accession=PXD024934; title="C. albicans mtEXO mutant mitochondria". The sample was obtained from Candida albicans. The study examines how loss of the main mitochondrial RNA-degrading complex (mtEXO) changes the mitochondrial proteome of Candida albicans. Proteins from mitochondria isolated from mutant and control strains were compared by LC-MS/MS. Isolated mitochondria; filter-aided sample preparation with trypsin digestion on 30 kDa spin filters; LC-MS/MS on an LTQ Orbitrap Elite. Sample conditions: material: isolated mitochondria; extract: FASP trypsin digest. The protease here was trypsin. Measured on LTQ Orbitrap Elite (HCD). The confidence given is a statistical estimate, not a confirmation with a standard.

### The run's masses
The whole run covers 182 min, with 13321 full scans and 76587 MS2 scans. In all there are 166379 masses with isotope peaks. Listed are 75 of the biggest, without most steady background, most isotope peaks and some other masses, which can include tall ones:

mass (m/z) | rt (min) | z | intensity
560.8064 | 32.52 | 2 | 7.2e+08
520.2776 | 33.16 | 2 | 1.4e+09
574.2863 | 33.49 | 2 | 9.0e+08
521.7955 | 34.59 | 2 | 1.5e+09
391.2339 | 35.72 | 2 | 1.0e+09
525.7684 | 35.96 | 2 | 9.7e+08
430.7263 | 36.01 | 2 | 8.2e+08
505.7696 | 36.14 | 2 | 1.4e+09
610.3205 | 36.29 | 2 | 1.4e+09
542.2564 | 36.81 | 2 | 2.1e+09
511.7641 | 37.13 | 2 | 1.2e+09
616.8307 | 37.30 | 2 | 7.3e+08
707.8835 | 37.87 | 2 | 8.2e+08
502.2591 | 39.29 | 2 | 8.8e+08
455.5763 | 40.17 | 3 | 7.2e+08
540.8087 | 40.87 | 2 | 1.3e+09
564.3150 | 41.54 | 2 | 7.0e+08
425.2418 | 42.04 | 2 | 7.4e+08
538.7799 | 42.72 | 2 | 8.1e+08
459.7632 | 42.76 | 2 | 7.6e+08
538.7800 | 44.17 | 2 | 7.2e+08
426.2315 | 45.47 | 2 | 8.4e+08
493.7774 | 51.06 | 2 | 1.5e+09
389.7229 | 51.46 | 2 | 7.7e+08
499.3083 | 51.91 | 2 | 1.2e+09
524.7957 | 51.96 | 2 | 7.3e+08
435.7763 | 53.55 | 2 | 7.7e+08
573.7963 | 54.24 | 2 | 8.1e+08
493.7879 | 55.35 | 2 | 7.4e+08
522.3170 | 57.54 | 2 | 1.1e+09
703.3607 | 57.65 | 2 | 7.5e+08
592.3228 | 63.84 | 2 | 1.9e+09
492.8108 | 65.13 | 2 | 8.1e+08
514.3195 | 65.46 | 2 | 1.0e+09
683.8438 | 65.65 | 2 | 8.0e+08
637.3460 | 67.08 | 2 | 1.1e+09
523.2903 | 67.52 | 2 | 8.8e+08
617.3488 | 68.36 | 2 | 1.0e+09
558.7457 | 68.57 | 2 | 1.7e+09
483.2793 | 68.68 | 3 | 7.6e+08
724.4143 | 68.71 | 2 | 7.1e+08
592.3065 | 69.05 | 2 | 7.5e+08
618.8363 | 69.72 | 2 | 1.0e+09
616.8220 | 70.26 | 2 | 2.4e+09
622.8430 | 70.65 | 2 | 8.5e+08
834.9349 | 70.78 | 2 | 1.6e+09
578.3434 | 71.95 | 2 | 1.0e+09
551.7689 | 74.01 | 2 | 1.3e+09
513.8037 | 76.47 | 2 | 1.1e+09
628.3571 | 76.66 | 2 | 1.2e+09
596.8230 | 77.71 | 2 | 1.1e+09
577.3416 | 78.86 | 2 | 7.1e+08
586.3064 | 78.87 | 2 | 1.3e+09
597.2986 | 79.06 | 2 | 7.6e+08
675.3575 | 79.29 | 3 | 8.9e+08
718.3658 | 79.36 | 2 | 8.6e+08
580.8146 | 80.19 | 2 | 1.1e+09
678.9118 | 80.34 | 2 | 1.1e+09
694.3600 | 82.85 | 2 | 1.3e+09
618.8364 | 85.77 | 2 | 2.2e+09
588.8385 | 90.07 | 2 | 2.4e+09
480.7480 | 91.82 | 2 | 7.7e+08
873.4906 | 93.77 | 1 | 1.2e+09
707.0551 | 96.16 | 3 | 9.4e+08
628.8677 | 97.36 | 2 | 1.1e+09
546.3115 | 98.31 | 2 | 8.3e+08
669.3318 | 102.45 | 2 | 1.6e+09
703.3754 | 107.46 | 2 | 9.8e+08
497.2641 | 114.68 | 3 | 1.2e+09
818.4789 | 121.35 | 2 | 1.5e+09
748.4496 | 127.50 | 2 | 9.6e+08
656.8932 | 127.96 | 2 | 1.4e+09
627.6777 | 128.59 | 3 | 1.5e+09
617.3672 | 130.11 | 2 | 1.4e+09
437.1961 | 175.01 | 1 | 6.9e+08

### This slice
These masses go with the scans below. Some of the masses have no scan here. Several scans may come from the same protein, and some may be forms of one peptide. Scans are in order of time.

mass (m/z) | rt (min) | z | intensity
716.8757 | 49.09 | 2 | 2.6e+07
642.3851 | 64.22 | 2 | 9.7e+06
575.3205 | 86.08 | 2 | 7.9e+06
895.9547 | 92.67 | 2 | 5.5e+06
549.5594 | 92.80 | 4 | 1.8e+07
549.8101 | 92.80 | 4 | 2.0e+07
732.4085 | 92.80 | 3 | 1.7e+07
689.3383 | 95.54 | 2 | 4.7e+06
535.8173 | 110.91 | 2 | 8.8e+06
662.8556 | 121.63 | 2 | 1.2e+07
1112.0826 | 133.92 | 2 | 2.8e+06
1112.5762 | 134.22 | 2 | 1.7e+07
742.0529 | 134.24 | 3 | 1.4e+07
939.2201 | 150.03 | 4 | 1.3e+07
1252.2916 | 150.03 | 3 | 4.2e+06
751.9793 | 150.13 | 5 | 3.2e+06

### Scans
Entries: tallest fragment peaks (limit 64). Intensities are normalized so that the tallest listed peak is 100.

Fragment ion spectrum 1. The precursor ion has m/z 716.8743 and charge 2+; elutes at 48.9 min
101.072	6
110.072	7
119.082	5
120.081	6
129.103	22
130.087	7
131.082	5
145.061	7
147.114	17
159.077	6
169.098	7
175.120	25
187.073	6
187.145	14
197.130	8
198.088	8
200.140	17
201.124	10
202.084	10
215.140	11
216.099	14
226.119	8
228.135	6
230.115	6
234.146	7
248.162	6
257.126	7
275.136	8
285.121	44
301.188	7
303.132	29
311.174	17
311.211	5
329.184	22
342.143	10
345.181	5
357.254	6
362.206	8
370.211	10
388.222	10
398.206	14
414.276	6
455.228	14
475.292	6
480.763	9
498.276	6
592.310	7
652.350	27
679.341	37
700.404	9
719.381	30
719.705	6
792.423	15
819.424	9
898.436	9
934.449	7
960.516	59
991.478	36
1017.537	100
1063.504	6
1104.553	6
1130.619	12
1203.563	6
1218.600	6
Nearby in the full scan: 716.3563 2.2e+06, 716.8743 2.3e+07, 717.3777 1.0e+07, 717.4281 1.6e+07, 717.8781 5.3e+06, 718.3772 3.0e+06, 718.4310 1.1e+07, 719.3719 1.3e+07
Best candidate: SGGTIGPAISTSTGAR [confident, 99%]
Protein: Metalloaminopeptidase (LAP41, A0A1D8PJE0)
Identified fragments: 175.120 = y1 +R, 592.310 = y6, 679.341 = y7 +S, 792.423 = y8 +I, 960.516 = y10 +PA, 480.763 = y10^2, 1017.537 = y11 +G, 1130.619 = y12 +I, 145.061 = b2 +SG, 202.084 = b3 +G, 303.132 = b4 +T, 285.121 = b4-18, 398.206 = b5-18, 455.228 = b6-18, 275.136 = a4, 131.082 = int. GT-28, 159.077 = int. GT, 169.098 = int. PA, 187.145 = int. TI-28, 197.130 = int. TI-18, 198.088 = int. GGT-18, 201.124 = int. IS, 215.140 = int. TI, 216.099 = int. GGT, 226.119 = int. GPA, 230.115 = int. TGA, 329.184 = int. GGTI

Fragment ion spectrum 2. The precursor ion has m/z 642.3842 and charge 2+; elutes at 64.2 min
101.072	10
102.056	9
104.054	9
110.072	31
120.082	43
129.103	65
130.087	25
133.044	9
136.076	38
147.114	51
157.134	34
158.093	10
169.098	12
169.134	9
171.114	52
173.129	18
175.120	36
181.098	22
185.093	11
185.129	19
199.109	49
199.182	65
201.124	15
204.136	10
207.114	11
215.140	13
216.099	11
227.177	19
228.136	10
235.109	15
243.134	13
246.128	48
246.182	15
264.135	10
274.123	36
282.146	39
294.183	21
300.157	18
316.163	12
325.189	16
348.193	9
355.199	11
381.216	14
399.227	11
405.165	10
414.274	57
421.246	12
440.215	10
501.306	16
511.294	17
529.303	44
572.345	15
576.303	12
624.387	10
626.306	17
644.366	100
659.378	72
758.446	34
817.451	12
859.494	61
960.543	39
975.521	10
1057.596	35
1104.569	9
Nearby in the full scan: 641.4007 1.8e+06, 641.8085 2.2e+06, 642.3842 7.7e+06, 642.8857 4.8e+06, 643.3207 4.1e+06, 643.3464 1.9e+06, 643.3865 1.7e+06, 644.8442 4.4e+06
Best candidate: LLPTTVSASPAVK [confident, 99%]
Protein: Sac7p (SAC7, A0A1D8PQG5)
Identified fragments: 147.114 = y1 +K, 246.182 = y2 +V, 414.274 = y4 +PA, 501.306 = y5 +S, 572.345 = y6 +A, 659.378 = y7 +S, 758.446 = y8 +V, 859.494 = y9 +T, 960.543 = y10 +T, 1057.596 = y11 +P, 529.303 = y11^2, 227.177 = b2 +LL, 129.103 = y1-18, 130.087 = y1-17, 421.246 = y9-18^2, 199.182 = a2, 282.146 = int. PTT-18, 300.157 = int. PTT, 355.199 = int. SPAV, 399.227 = int. PTTV

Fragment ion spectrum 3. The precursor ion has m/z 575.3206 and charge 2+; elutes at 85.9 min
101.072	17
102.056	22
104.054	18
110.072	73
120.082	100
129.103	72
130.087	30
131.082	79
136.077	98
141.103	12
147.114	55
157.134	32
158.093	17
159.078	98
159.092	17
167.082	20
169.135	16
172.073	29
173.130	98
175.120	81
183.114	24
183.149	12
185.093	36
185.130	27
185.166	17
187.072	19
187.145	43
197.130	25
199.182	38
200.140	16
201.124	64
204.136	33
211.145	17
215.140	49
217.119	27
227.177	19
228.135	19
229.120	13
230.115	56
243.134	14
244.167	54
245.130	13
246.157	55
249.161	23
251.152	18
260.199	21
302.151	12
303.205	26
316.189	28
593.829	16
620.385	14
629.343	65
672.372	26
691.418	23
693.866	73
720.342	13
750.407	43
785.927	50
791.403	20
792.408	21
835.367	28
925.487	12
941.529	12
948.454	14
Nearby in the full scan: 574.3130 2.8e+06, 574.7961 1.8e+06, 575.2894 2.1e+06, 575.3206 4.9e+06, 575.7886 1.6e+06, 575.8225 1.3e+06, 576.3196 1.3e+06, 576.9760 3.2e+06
Best candidate: NGSSLAAFVVGK [probable, 90%]
Protein: Metalloaminopeptidase (LAP41, A0A1D8PJE0)
Identified fragments: 147.114 = y1 +K, 204.136 = y2 +G, 303.205 = y3 +V, 620.385 = y6 +AFV, 691.418 = y7 +A, 172.073 = b2 +NG, 129.103 = y1-18, 130.087 = y1-17, 120.082 = immonium F

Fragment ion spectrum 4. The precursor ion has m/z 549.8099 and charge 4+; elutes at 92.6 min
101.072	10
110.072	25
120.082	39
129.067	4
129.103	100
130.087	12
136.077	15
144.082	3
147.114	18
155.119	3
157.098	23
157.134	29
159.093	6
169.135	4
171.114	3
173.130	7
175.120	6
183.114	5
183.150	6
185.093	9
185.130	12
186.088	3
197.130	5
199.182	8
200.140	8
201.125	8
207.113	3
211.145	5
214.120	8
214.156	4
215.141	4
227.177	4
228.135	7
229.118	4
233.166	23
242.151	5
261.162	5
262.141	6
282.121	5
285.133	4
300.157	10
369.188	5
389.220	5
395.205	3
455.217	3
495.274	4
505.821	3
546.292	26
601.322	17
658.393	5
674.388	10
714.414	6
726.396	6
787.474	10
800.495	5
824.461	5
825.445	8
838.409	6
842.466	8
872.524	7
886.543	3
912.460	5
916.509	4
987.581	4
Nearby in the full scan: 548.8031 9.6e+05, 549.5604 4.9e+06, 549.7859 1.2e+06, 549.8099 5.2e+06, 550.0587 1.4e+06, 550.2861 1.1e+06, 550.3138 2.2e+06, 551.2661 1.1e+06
Best candidate: GVGAIGSHIDSLTTVLKPNSTK with an M+1 precursor [probable, 90%]
Protein: Metalloaminopeptidase (LAP41, A0A1D8PJE0)
Identified fragments: 147.114 = y1 +K, 546.292 = y5, 674.388 = y6 +K, 787.474 = y7 +L, 886.543 = y8 +V, 987.581 = y9 +T, 157.098 = b2 +GV, 214.120 = b3 +G, 130.087 = y1-17, 129.103 = a2, 228.135 = int. VGA, 242.151 = int. GAI, 282.121 = int. GSH, 395.205 = int. IGSH, 110.072 = immonium H

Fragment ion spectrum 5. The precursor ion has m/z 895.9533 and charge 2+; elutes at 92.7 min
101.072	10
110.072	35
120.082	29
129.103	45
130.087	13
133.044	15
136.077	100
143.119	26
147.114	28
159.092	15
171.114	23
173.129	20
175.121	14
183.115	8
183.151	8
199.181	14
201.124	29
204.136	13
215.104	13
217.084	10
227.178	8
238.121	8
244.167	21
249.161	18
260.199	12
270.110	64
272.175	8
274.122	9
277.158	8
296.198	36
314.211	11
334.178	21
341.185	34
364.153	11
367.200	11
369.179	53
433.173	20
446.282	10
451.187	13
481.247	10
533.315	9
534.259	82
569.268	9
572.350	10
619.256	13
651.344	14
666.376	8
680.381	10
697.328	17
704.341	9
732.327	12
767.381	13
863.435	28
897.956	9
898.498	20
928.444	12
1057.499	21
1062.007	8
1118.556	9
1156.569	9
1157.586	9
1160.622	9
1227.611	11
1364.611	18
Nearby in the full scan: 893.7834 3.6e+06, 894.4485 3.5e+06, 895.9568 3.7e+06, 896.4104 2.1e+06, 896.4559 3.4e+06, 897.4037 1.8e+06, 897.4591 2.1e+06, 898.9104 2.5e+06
Best candidate: ISILGTDNNPDGLNYGK [confident, 99%]
Protein: Sac7p (SAC7, A0A1D8PQG5)
Identified fragments: 147.114 = y1 +K, 204.136 = y2 +G, 367.200 = y3 +Y, 481.247 = y4 +N, 651.344 = y6 +GL, 863.435 = y8 +PD, 1364.611 = y13, 201.124 = b2 +IS, 314.211 = b3 +I, 129.103 = y1-18, 130.087 = y1-17, 183.115 = b2-18, 296.198 = b3-18, 173.129 = a2, 270.110 = int. PDG, 136.077 = immonium Y

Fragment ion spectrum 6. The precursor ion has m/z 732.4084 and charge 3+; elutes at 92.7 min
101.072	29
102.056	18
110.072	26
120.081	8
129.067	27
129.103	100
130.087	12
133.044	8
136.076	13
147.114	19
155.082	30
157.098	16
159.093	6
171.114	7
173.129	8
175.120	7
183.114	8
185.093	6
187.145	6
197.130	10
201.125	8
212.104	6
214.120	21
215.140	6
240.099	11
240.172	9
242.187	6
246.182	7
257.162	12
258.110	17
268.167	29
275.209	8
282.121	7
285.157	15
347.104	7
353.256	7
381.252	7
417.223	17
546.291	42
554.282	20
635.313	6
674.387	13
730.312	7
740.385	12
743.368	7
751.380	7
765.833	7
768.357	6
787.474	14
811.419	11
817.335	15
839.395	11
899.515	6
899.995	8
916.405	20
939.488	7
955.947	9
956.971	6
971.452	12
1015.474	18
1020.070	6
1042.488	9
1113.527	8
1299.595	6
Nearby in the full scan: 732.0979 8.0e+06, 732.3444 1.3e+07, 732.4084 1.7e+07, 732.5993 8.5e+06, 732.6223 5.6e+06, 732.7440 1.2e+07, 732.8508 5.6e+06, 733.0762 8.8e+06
Best candidate: GVGAIGSHIDSLTTVLKPNSTK [probable, 90%]
Protein: Metalloaminopeptidase (LAP41, A0A1D8PJE0)
Identified fragments: 147.114 = y1 +K, 546.291 = y5, 674.387 = y6 +K, 787.474 = y7 +L, 1020.070 = y20^2, 157.098 = b2 +GV, 214.120 = b3 +G, 285.157 = b4 +A, 130.087 = y1-17, 129.103 = a2, 257.162 = a4, 282.121 = int. GSH, 110.072 = immonium H
Probable co-eluting peptide: KSADGNDEVVPGLLAC[+57.0215]GEAAC[+57.0215]ASVHGANR, charge 4, m/z 732.10; its peaks: 175.120 = y1, 417.223 = y4, 554.282 = y5, 740.385 = y7, 811.419 = y8, 817.335 = b8, 916.405 = b9, 971.452 = y9, 1015.474 = b10, 1042.488 = y10, 1113.527 = y11, 1299.595 = y13

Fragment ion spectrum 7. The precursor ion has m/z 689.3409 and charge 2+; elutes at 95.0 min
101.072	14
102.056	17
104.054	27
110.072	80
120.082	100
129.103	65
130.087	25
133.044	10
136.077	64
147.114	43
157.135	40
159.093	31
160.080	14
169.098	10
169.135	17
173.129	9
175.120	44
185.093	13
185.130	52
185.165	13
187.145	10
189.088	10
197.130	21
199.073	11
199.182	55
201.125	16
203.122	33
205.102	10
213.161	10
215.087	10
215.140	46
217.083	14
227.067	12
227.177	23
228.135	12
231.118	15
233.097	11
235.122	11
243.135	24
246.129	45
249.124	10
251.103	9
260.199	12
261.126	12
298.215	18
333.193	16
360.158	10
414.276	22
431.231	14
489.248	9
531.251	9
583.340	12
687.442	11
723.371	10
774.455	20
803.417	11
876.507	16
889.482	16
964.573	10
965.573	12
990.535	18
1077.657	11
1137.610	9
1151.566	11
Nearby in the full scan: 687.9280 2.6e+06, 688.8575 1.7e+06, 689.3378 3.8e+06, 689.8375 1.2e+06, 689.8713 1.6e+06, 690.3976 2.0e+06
Best candidate: IADDYIEFTYK [possible, 60%]
Protein: Metalloaminopeptidase (LAP41, A0A1D8PJE0), if the peptide is right
Identified fragments: 147.114 = y1 +K, 185.130 = b2 +IA, 129.103 = y1-18, 130.087 = y1-17, 531.251 = y8-17^2, 157.135 = a2, 102.056 = immonium E, 120.082 = immonium F, 136.077 = immonium Y

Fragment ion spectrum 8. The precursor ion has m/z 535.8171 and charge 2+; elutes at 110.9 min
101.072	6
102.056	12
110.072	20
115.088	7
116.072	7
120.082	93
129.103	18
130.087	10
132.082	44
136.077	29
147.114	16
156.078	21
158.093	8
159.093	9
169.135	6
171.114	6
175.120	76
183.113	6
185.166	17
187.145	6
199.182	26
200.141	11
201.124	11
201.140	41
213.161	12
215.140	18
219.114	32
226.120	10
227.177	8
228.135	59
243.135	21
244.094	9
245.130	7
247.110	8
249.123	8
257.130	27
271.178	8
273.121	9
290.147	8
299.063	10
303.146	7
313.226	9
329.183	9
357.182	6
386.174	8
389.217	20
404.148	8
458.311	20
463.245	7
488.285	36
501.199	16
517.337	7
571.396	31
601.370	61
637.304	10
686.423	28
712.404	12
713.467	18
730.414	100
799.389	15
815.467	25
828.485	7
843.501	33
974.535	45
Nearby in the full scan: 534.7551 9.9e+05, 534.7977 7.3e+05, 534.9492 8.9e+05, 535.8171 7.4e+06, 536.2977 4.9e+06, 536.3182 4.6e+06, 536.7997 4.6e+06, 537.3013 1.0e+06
Best candidate: GGLIELVVDR [confident, 99%]
Protein: Metalloaminopeptidase (LAP41, A0A1D8PJE0)
Identified fragments: 175.120 = y1 +R, 290.147 = y2 +D, 389.217 = y3 +V, 488.285 = y4 +V, 601.370 = y5 +L, 730.414 = y6 +E, 843.501 = y7 +I, 228.135 = b3 +GGL, 158.093 = y1-17, 273.121 = y2-17, 712.404 = y6-18, 200.141 = a3, 102.056 = immonium E

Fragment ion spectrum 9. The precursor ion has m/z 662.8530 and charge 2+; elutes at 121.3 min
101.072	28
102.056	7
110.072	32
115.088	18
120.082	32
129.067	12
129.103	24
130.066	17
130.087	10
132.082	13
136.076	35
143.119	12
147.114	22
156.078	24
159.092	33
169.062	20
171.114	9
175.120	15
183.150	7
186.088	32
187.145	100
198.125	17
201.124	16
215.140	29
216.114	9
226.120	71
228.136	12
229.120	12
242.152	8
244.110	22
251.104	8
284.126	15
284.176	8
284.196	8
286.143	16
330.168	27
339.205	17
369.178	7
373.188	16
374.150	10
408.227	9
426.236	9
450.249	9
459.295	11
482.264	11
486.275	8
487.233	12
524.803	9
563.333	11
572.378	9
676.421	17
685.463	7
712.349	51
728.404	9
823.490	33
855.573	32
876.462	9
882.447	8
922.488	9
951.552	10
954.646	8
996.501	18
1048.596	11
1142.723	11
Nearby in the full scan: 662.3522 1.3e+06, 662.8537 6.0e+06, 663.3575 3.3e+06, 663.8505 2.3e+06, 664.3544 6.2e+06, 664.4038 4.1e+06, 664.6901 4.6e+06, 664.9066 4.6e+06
Best candidate: TIDLGIPQLSMH [confident, 99%]
Protein: Metalloaminopeptidase (LAP41, A0A1D8PJE0)
Identified fragments: 156.078 = y1 +H, 374.150 = y3 +SM, 487.233 = y4 +L, 712.349 = y6 +PQ, 882.447 = y8 +GI, 215.140 = b2 +TI, 330.168 = b3 +D, 951.552 = b9, 482.264 = b5-18, 187.145 = a2, 284.196 = int. LGI, 286.143 = int. DLG, 339.205 = int. IPQ, 426.236 = int. PQLS, 101.072 = immonium Q, 110.072 = immonium H

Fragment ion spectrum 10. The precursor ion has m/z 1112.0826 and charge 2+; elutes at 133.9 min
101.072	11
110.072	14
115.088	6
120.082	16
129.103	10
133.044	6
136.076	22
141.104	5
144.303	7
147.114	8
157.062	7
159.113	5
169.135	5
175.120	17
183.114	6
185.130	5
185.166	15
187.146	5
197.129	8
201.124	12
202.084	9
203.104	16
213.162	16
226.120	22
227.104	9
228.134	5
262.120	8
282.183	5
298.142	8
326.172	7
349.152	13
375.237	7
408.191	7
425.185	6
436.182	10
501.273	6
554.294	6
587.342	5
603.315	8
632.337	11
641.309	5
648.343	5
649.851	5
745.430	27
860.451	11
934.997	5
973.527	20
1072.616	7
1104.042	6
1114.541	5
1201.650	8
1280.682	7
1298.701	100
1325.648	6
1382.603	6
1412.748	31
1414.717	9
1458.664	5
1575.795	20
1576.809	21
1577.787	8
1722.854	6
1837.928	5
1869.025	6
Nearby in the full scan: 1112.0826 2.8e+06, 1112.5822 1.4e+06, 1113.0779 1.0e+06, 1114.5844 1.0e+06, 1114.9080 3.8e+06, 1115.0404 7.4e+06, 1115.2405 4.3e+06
Best candidate: VLSSNFYNPEVLDIQESLR [probable, 90%]
Protein: Metalloaminopeptidase (LAP41, A0A1D8PJE0)
Identified fragments: 175.120 = y1 +R, 375.237 = y3 +SL, 632.337 = y5 +QE, 745.430 = y6 +I, 860.451 = y7 +D, 973.527 = y8 +L, 1072.616 = y9 +V, 1201.650 = y10 +E, 1298.701 = y11 +P, 649.851 = y11^2, 1412.748 = y12 +N, 1575.795 = y13 +Y, 1722.854 = y14 +F, 213.162 = b2 +VL, 501.273 = b5 +SSN, 648.343 = b6 +F, 1280.682 = y11-18, 282.183 = b3-18, 185.166 = a2, 183.114 = int. LS-18, 201.124 = int. LS, 202.084 = int. SN, 227.104 = int. PE, 262.120 = int. NF, 326.172 = int. PEV, 349.152 = int. SNF, 425.185 = int. NFY, 436.182 = int. SSNF, 101.072 = immonium Q, 120.082 = immonium F, 136.076 = immonium Y, 1576.809 = y13+i

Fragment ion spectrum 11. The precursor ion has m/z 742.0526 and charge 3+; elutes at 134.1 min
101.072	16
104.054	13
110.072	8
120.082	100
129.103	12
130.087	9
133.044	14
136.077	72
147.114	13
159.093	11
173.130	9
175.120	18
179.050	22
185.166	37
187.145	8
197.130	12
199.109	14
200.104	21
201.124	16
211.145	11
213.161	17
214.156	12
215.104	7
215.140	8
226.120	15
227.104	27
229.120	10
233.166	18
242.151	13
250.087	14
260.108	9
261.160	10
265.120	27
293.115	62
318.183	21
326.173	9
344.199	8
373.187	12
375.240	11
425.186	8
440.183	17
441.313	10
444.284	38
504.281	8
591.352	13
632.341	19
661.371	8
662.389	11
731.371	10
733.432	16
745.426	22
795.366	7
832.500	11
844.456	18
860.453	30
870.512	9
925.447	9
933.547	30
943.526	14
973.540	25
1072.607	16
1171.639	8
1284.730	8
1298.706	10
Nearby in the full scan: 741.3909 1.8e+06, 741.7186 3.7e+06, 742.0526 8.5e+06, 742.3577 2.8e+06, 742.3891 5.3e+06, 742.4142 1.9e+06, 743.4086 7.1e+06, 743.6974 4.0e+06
Best candidate: VLSSNFYNPEVLDIQESLR with an M+1 precursor [confident, 99%]
Protein: Metalloaminopeptidase (LAP41, A0A1D8PJE0)
Identified fragments: 175.120 = y1 +R, 375.240 = y3 +SL, 504.281 = y4 +E, 632.341 = y5 +Q, 745.426 = y6 +I, 860.453 = y7 +D, 973.540 = y8 +L, 1072.607 = y9 +V, 1298.706 = y11 +PE, 213.161 = b2 +VL, 925.447 = b8, 185.166 = a2, 326.173 = int. PEV, 425.186 = int. NFY, 101.072 = immonium Q, 120.082 = immonium F, 136.077 = immonium Y

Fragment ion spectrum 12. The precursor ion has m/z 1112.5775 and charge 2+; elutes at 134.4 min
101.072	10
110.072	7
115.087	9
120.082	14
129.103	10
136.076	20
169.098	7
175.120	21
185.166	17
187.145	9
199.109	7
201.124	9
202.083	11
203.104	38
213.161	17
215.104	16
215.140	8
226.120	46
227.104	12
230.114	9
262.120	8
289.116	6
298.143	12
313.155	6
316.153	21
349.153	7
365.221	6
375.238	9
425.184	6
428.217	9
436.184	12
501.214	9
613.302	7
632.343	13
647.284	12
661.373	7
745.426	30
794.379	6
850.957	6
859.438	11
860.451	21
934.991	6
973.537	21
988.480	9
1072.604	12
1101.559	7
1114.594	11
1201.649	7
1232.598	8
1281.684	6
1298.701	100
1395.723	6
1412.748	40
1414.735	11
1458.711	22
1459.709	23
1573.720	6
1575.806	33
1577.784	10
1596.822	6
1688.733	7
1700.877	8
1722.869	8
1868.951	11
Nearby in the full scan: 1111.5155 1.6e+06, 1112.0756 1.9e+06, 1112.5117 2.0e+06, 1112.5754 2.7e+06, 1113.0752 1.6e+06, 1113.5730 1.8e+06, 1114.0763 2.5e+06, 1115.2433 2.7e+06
Best candidate: VLSSNFYNPEVLDIQESLR with an M+1 precursor [confident, 98%]
Protein: Metalloaminopeptidase (LAP41, A0A1D8PJE0)
Identified fragments: 175.120 = y1 +R, 375.238 = y3 +SL, 632.343 = y5 +QE, 745.426 = y6 +I, 860.451 = y7 +D, 973.537 = y8 +L, 1072.604 = y9 +V, 1201.649 = y10 +E, 1298.701 = y11 +P, 1412.748 = y12 +N, 1575.806 = y13 +Y, 1722.869 = y14 +F, 213.161 = b2 +VL, 1281.684 = y11-17, 1395.723 = y12-17, 794.379 = b7-17, 1232.598 = b11-18, 185.166 = a2, 199.109 = int. PE-28, 201.124 = int. LS, 202.083 = int. SN, 227.104 = int. PE, 262.120 = int. NF, 289.116 = int. SSN, 349.153 = int. SNF, 425.184 = int. NFY, 436.184 = int. SSNF, 101.072 = immonium Q, 120.082 = immonium F, 136.076 = immonium Y

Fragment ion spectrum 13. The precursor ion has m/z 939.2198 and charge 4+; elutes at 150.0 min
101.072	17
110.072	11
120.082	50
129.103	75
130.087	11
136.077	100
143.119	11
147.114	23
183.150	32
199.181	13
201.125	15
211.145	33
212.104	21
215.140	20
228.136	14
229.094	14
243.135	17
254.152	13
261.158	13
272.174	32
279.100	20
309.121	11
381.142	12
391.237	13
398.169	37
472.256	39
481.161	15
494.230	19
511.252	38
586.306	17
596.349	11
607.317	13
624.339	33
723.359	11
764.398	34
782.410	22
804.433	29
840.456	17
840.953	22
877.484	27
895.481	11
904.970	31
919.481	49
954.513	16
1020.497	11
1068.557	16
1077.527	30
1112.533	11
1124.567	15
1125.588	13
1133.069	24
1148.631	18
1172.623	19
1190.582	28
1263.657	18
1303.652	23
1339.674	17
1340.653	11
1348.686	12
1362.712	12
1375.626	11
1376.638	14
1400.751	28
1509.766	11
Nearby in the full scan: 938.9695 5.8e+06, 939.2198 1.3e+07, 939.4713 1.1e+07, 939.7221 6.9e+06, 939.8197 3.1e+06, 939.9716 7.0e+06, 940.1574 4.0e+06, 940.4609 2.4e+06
Best candidate: NPDALLGTIYDSDIENNVEGLFVDTKPVHNPNNK with an M+1 precursor [confident, 99%]
Protein: Protoporphyrinogen oxidase (HEM14, A0A1D8PEF0)
Identified fragments: 147.114 = y1 +K, 261.158 = y2 +N, 472.256 = y4 +PN, 586.306 = y5 +N, 723.359 = y6 +H, 919.481 = y8 +PV, 1148.631 = y10 +TK, 1263.657 = y11 +D, 1362.712 = y12 +V, 1509.766 = y13 +F, 840.456 = y15^2 +GL, 904.970 = y16^2 +E, 954.513 = y17^2 +V, 1068.557 = y19^2 +NN, 1133.069 = y20^2 +E, 212.104 = b2 +NP, 398.169 = b4 +DA, 511.252 = b5 +L, 624.339 = b6 +L, 782.410 = b8 +GT, 895.481 = b9 +I, 1375.626 = b13, 129.103 = y1-18, 130.087 = y1-17, 1124.567 = y20-17^2, 309.121 = b3-18, 381.142 = b4-17, 494.230 = b5-17, 607.317 = b6-17, 764.398 = b8-18, 877.484 = b9-18, 596.349 = a6, 215.140 = int. TI, 229.094 = int. NN, 243.135 = int. IE, 279.100 = int. YD, 481.161 = int. YDSD, 110.072 = immonium H, 120.082 = immonium F, 136.077 = immonium Y, 840.953 = y15^2+i, 1376.638 = b13+i

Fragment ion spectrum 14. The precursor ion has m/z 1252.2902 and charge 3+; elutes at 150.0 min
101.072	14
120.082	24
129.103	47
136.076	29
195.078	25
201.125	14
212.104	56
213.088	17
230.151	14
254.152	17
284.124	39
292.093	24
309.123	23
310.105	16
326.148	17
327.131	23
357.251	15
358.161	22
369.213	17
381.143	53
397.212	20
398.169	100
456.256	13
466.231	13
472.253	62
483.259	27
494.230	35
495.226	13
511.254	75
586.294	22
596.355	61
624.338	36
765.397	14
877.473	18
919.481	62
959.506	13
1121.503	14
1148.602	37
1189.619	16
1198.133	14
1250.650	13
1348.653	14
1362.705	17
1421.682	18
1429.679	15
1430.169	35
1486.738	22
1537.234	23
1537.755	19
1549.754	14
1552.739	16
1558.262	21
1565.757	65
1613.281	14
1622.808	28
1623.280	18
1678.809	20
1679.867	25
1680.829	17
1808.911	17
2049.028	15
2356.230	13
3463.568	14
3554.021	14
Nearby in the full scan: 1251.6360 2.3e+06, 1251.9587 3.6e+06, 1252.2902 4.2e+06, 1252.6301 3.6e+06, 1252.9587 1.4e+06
Best candidate: NPDALLGTIYDSDIEN[+0.9840]NVEGLFVDTKPVHNPNNK with an M+1 precursor [possible, 50%]; NPDALLGTIYDSDIENN[+0.9840]VEGLFVDTKPVHNPNNK with an M+1 precursor [possible, 40%]
Protein: Protoporphyrinogen oxidase (HEM14, A0A1D8PEF0)
Identified fragments (best match): 472.253 = y4, 586.294 = y5 +N, 919.481 = y8 +PVH, 1148.602 = y10 +TK, 1362.705 = y12 +VD, 1679.867 = y15 +GLF, 1808.911 = y16 +E, 1348.653 = y24^2, 1430.169 = y25^2 +Y, 1486.738 = y26^2 +I, 1537.234 = y27^2 +T, 1565.757 = y28^2 +G, 1678.809 = y30^2 +LL, 212.104 = b2 +NP, 327.131 = b3 +D, 398.169 = b4 +A, 511.254 = b5 +L, 624.338 = b6 +L, 129.103 = y1-18, 1421.682 = y25-17^2, 1613.281 = y29-18^2, 195.078 = b2-17, 309.123 = b3-18, 310.105 = b3-17, 381.143 = b4-17, 494.230 = b5-17, 877.473 = b9-18, 483.259 = a5, 213.088 = int. PD, 230.151 = int. TK, 284.124 = int. PDA, 326.148 = int. NPN, 358.161 = int. DIE, 397.212 = int. PDAL, 120.082 = immonium F, 136.076 = immonium Y

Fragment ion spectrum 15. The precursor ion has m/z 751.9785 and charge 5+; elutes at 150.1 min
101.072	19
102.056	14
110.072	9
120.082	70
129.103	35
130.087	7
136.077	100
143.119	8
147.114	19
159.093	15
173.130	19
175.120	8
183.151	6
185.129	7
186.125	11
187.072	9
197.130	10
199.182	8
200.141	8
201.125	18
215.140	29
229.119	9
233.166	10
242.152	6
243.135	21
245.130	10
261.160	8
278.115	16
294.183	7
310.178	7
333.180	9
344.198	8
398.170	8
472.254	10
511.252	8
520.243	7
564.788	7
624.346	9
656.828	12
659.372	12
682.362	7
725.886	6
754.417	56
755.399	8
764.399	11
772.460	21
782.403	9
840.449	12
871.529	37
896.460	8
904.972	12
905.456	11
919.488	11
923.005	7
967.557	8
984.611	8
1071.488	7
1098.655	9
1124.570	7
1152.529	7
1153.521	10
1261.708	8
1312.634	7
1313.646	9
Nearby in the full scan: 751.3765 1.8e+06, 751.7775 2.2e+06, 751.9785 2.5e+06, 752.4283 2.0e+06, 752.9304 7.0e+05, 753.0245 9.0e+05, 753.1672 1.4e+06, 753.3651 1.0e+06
Best candidate: NPDALLGTIYDSDIENNVEGLFVDTKPVHNPNNK with an M+3 precursor [likely, 70%]; NPDALLGTIYDSDIEN[+0.9840]NVEGLFVDTKPVHNPNNK with an M+2 precursor [unlikely, 10%]; NPDALLGTIYDSDIENN[+0.9840]VEGLFVDTKPVHNPNNK with an M+2 precursor [unlikely, 10%]
Either deamidation, or the instrument picked a heavier isotope.
Protein: Protoporphyrinogen oxidase (HEM14, A0A1D8PEF0)
Identified fragments (best match): 147.114 = y1 +K, 261.160 = y2 +N, 472.254 = y4 +PN, 919.488 = y8, 755.399 = y13^2, 840.449 = y15^2 +GL, 904.972 = y16^2 +E, 398.170 = b4, 511.252 = b5 +L, 624.346 = b6 +L, 782.403 = b8 +GT, 129.103 = y1-18, 130.087 = y1-17, 896.460 = y16-17^2, 1124.570 = y20-17^2, 764.399 = b8-18, 754.417 = a8, 102.056 = immonium E, 110.072 = immonium H, 120.082 = immonium F, 136.077 = immonium Y

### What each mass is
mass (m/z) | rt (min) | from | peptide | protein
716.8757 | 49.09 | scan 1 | SGGTIGPAISTSTGAR | LAP41
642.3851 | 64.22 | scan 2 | LLPTTVSASPAVK | SAC7
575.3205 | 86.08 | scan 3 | NGSSLAAFVVGK | LAP41
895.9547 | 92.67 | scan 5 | ISILGTDNNPDGLNYGK | SAC7
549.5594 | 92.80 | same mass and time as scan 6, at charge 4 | GVGAIGSHIDSLTTVLKPNSTK | LAP41
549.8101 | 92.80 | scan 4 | GVGAIGSHIDSLTTVLKPNSTK with an M+1 precursor | LAP41
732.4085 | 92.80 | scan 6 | GVGAIGSHIDSLTTVLKPNSTK | LAP41
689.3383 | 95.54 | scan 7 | IADDYIEFTYK (uncertain) | LAP41, if the peptide is right
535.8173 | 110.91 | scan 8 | GGLIELVVDR | LAP41
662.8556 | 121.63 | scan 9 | TIDLGIPQLSMH | LAP41
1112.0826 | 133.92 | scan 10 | VLSSNFYNPEVLDIQESLR | LAP41
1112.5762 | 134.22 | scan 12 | VLSSNFYNPEVLDIQESLR with an M+1 precursor | LAP41
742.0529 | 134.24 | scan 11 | VLSSNFYNPEVLDIQESLR with an M+1 precursor | LAP41
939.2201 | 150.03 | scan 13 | NPDALLGTIYDSDIENNVEGLFVDTKPVHNPNNK with an M+1 precursor | HEM14
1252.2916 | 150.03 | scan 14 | NPDALLGTIYDSDIEN[+0.9840]NVEGLFVDTKPVHNPNNK with an M+1 precursor (uncertain) | HEM14
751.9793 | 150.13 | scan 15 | NPDALLGTIYDSDIENNVEGLFVDTKPVHNPNNK with an M+3 precursor (uncertain) | HEM14

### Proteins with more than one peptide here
- Scans 1, 3, 4, 6, 8, 9, 10, 11 and 12: 6 peptides of Metalloaminopeptidase (LAP41, A0A1D8PJE0). These scans cover residues 106-117, 124-145, 348-376 and 455-482 of its 517 residues. Scan 7 may belong here too.
- Scans 2 and 5: 2 peptides of Sac7p (SAC7, A0A1D8PQG5). These scans cover residues 197-213 and 488-500 of its 615 residues.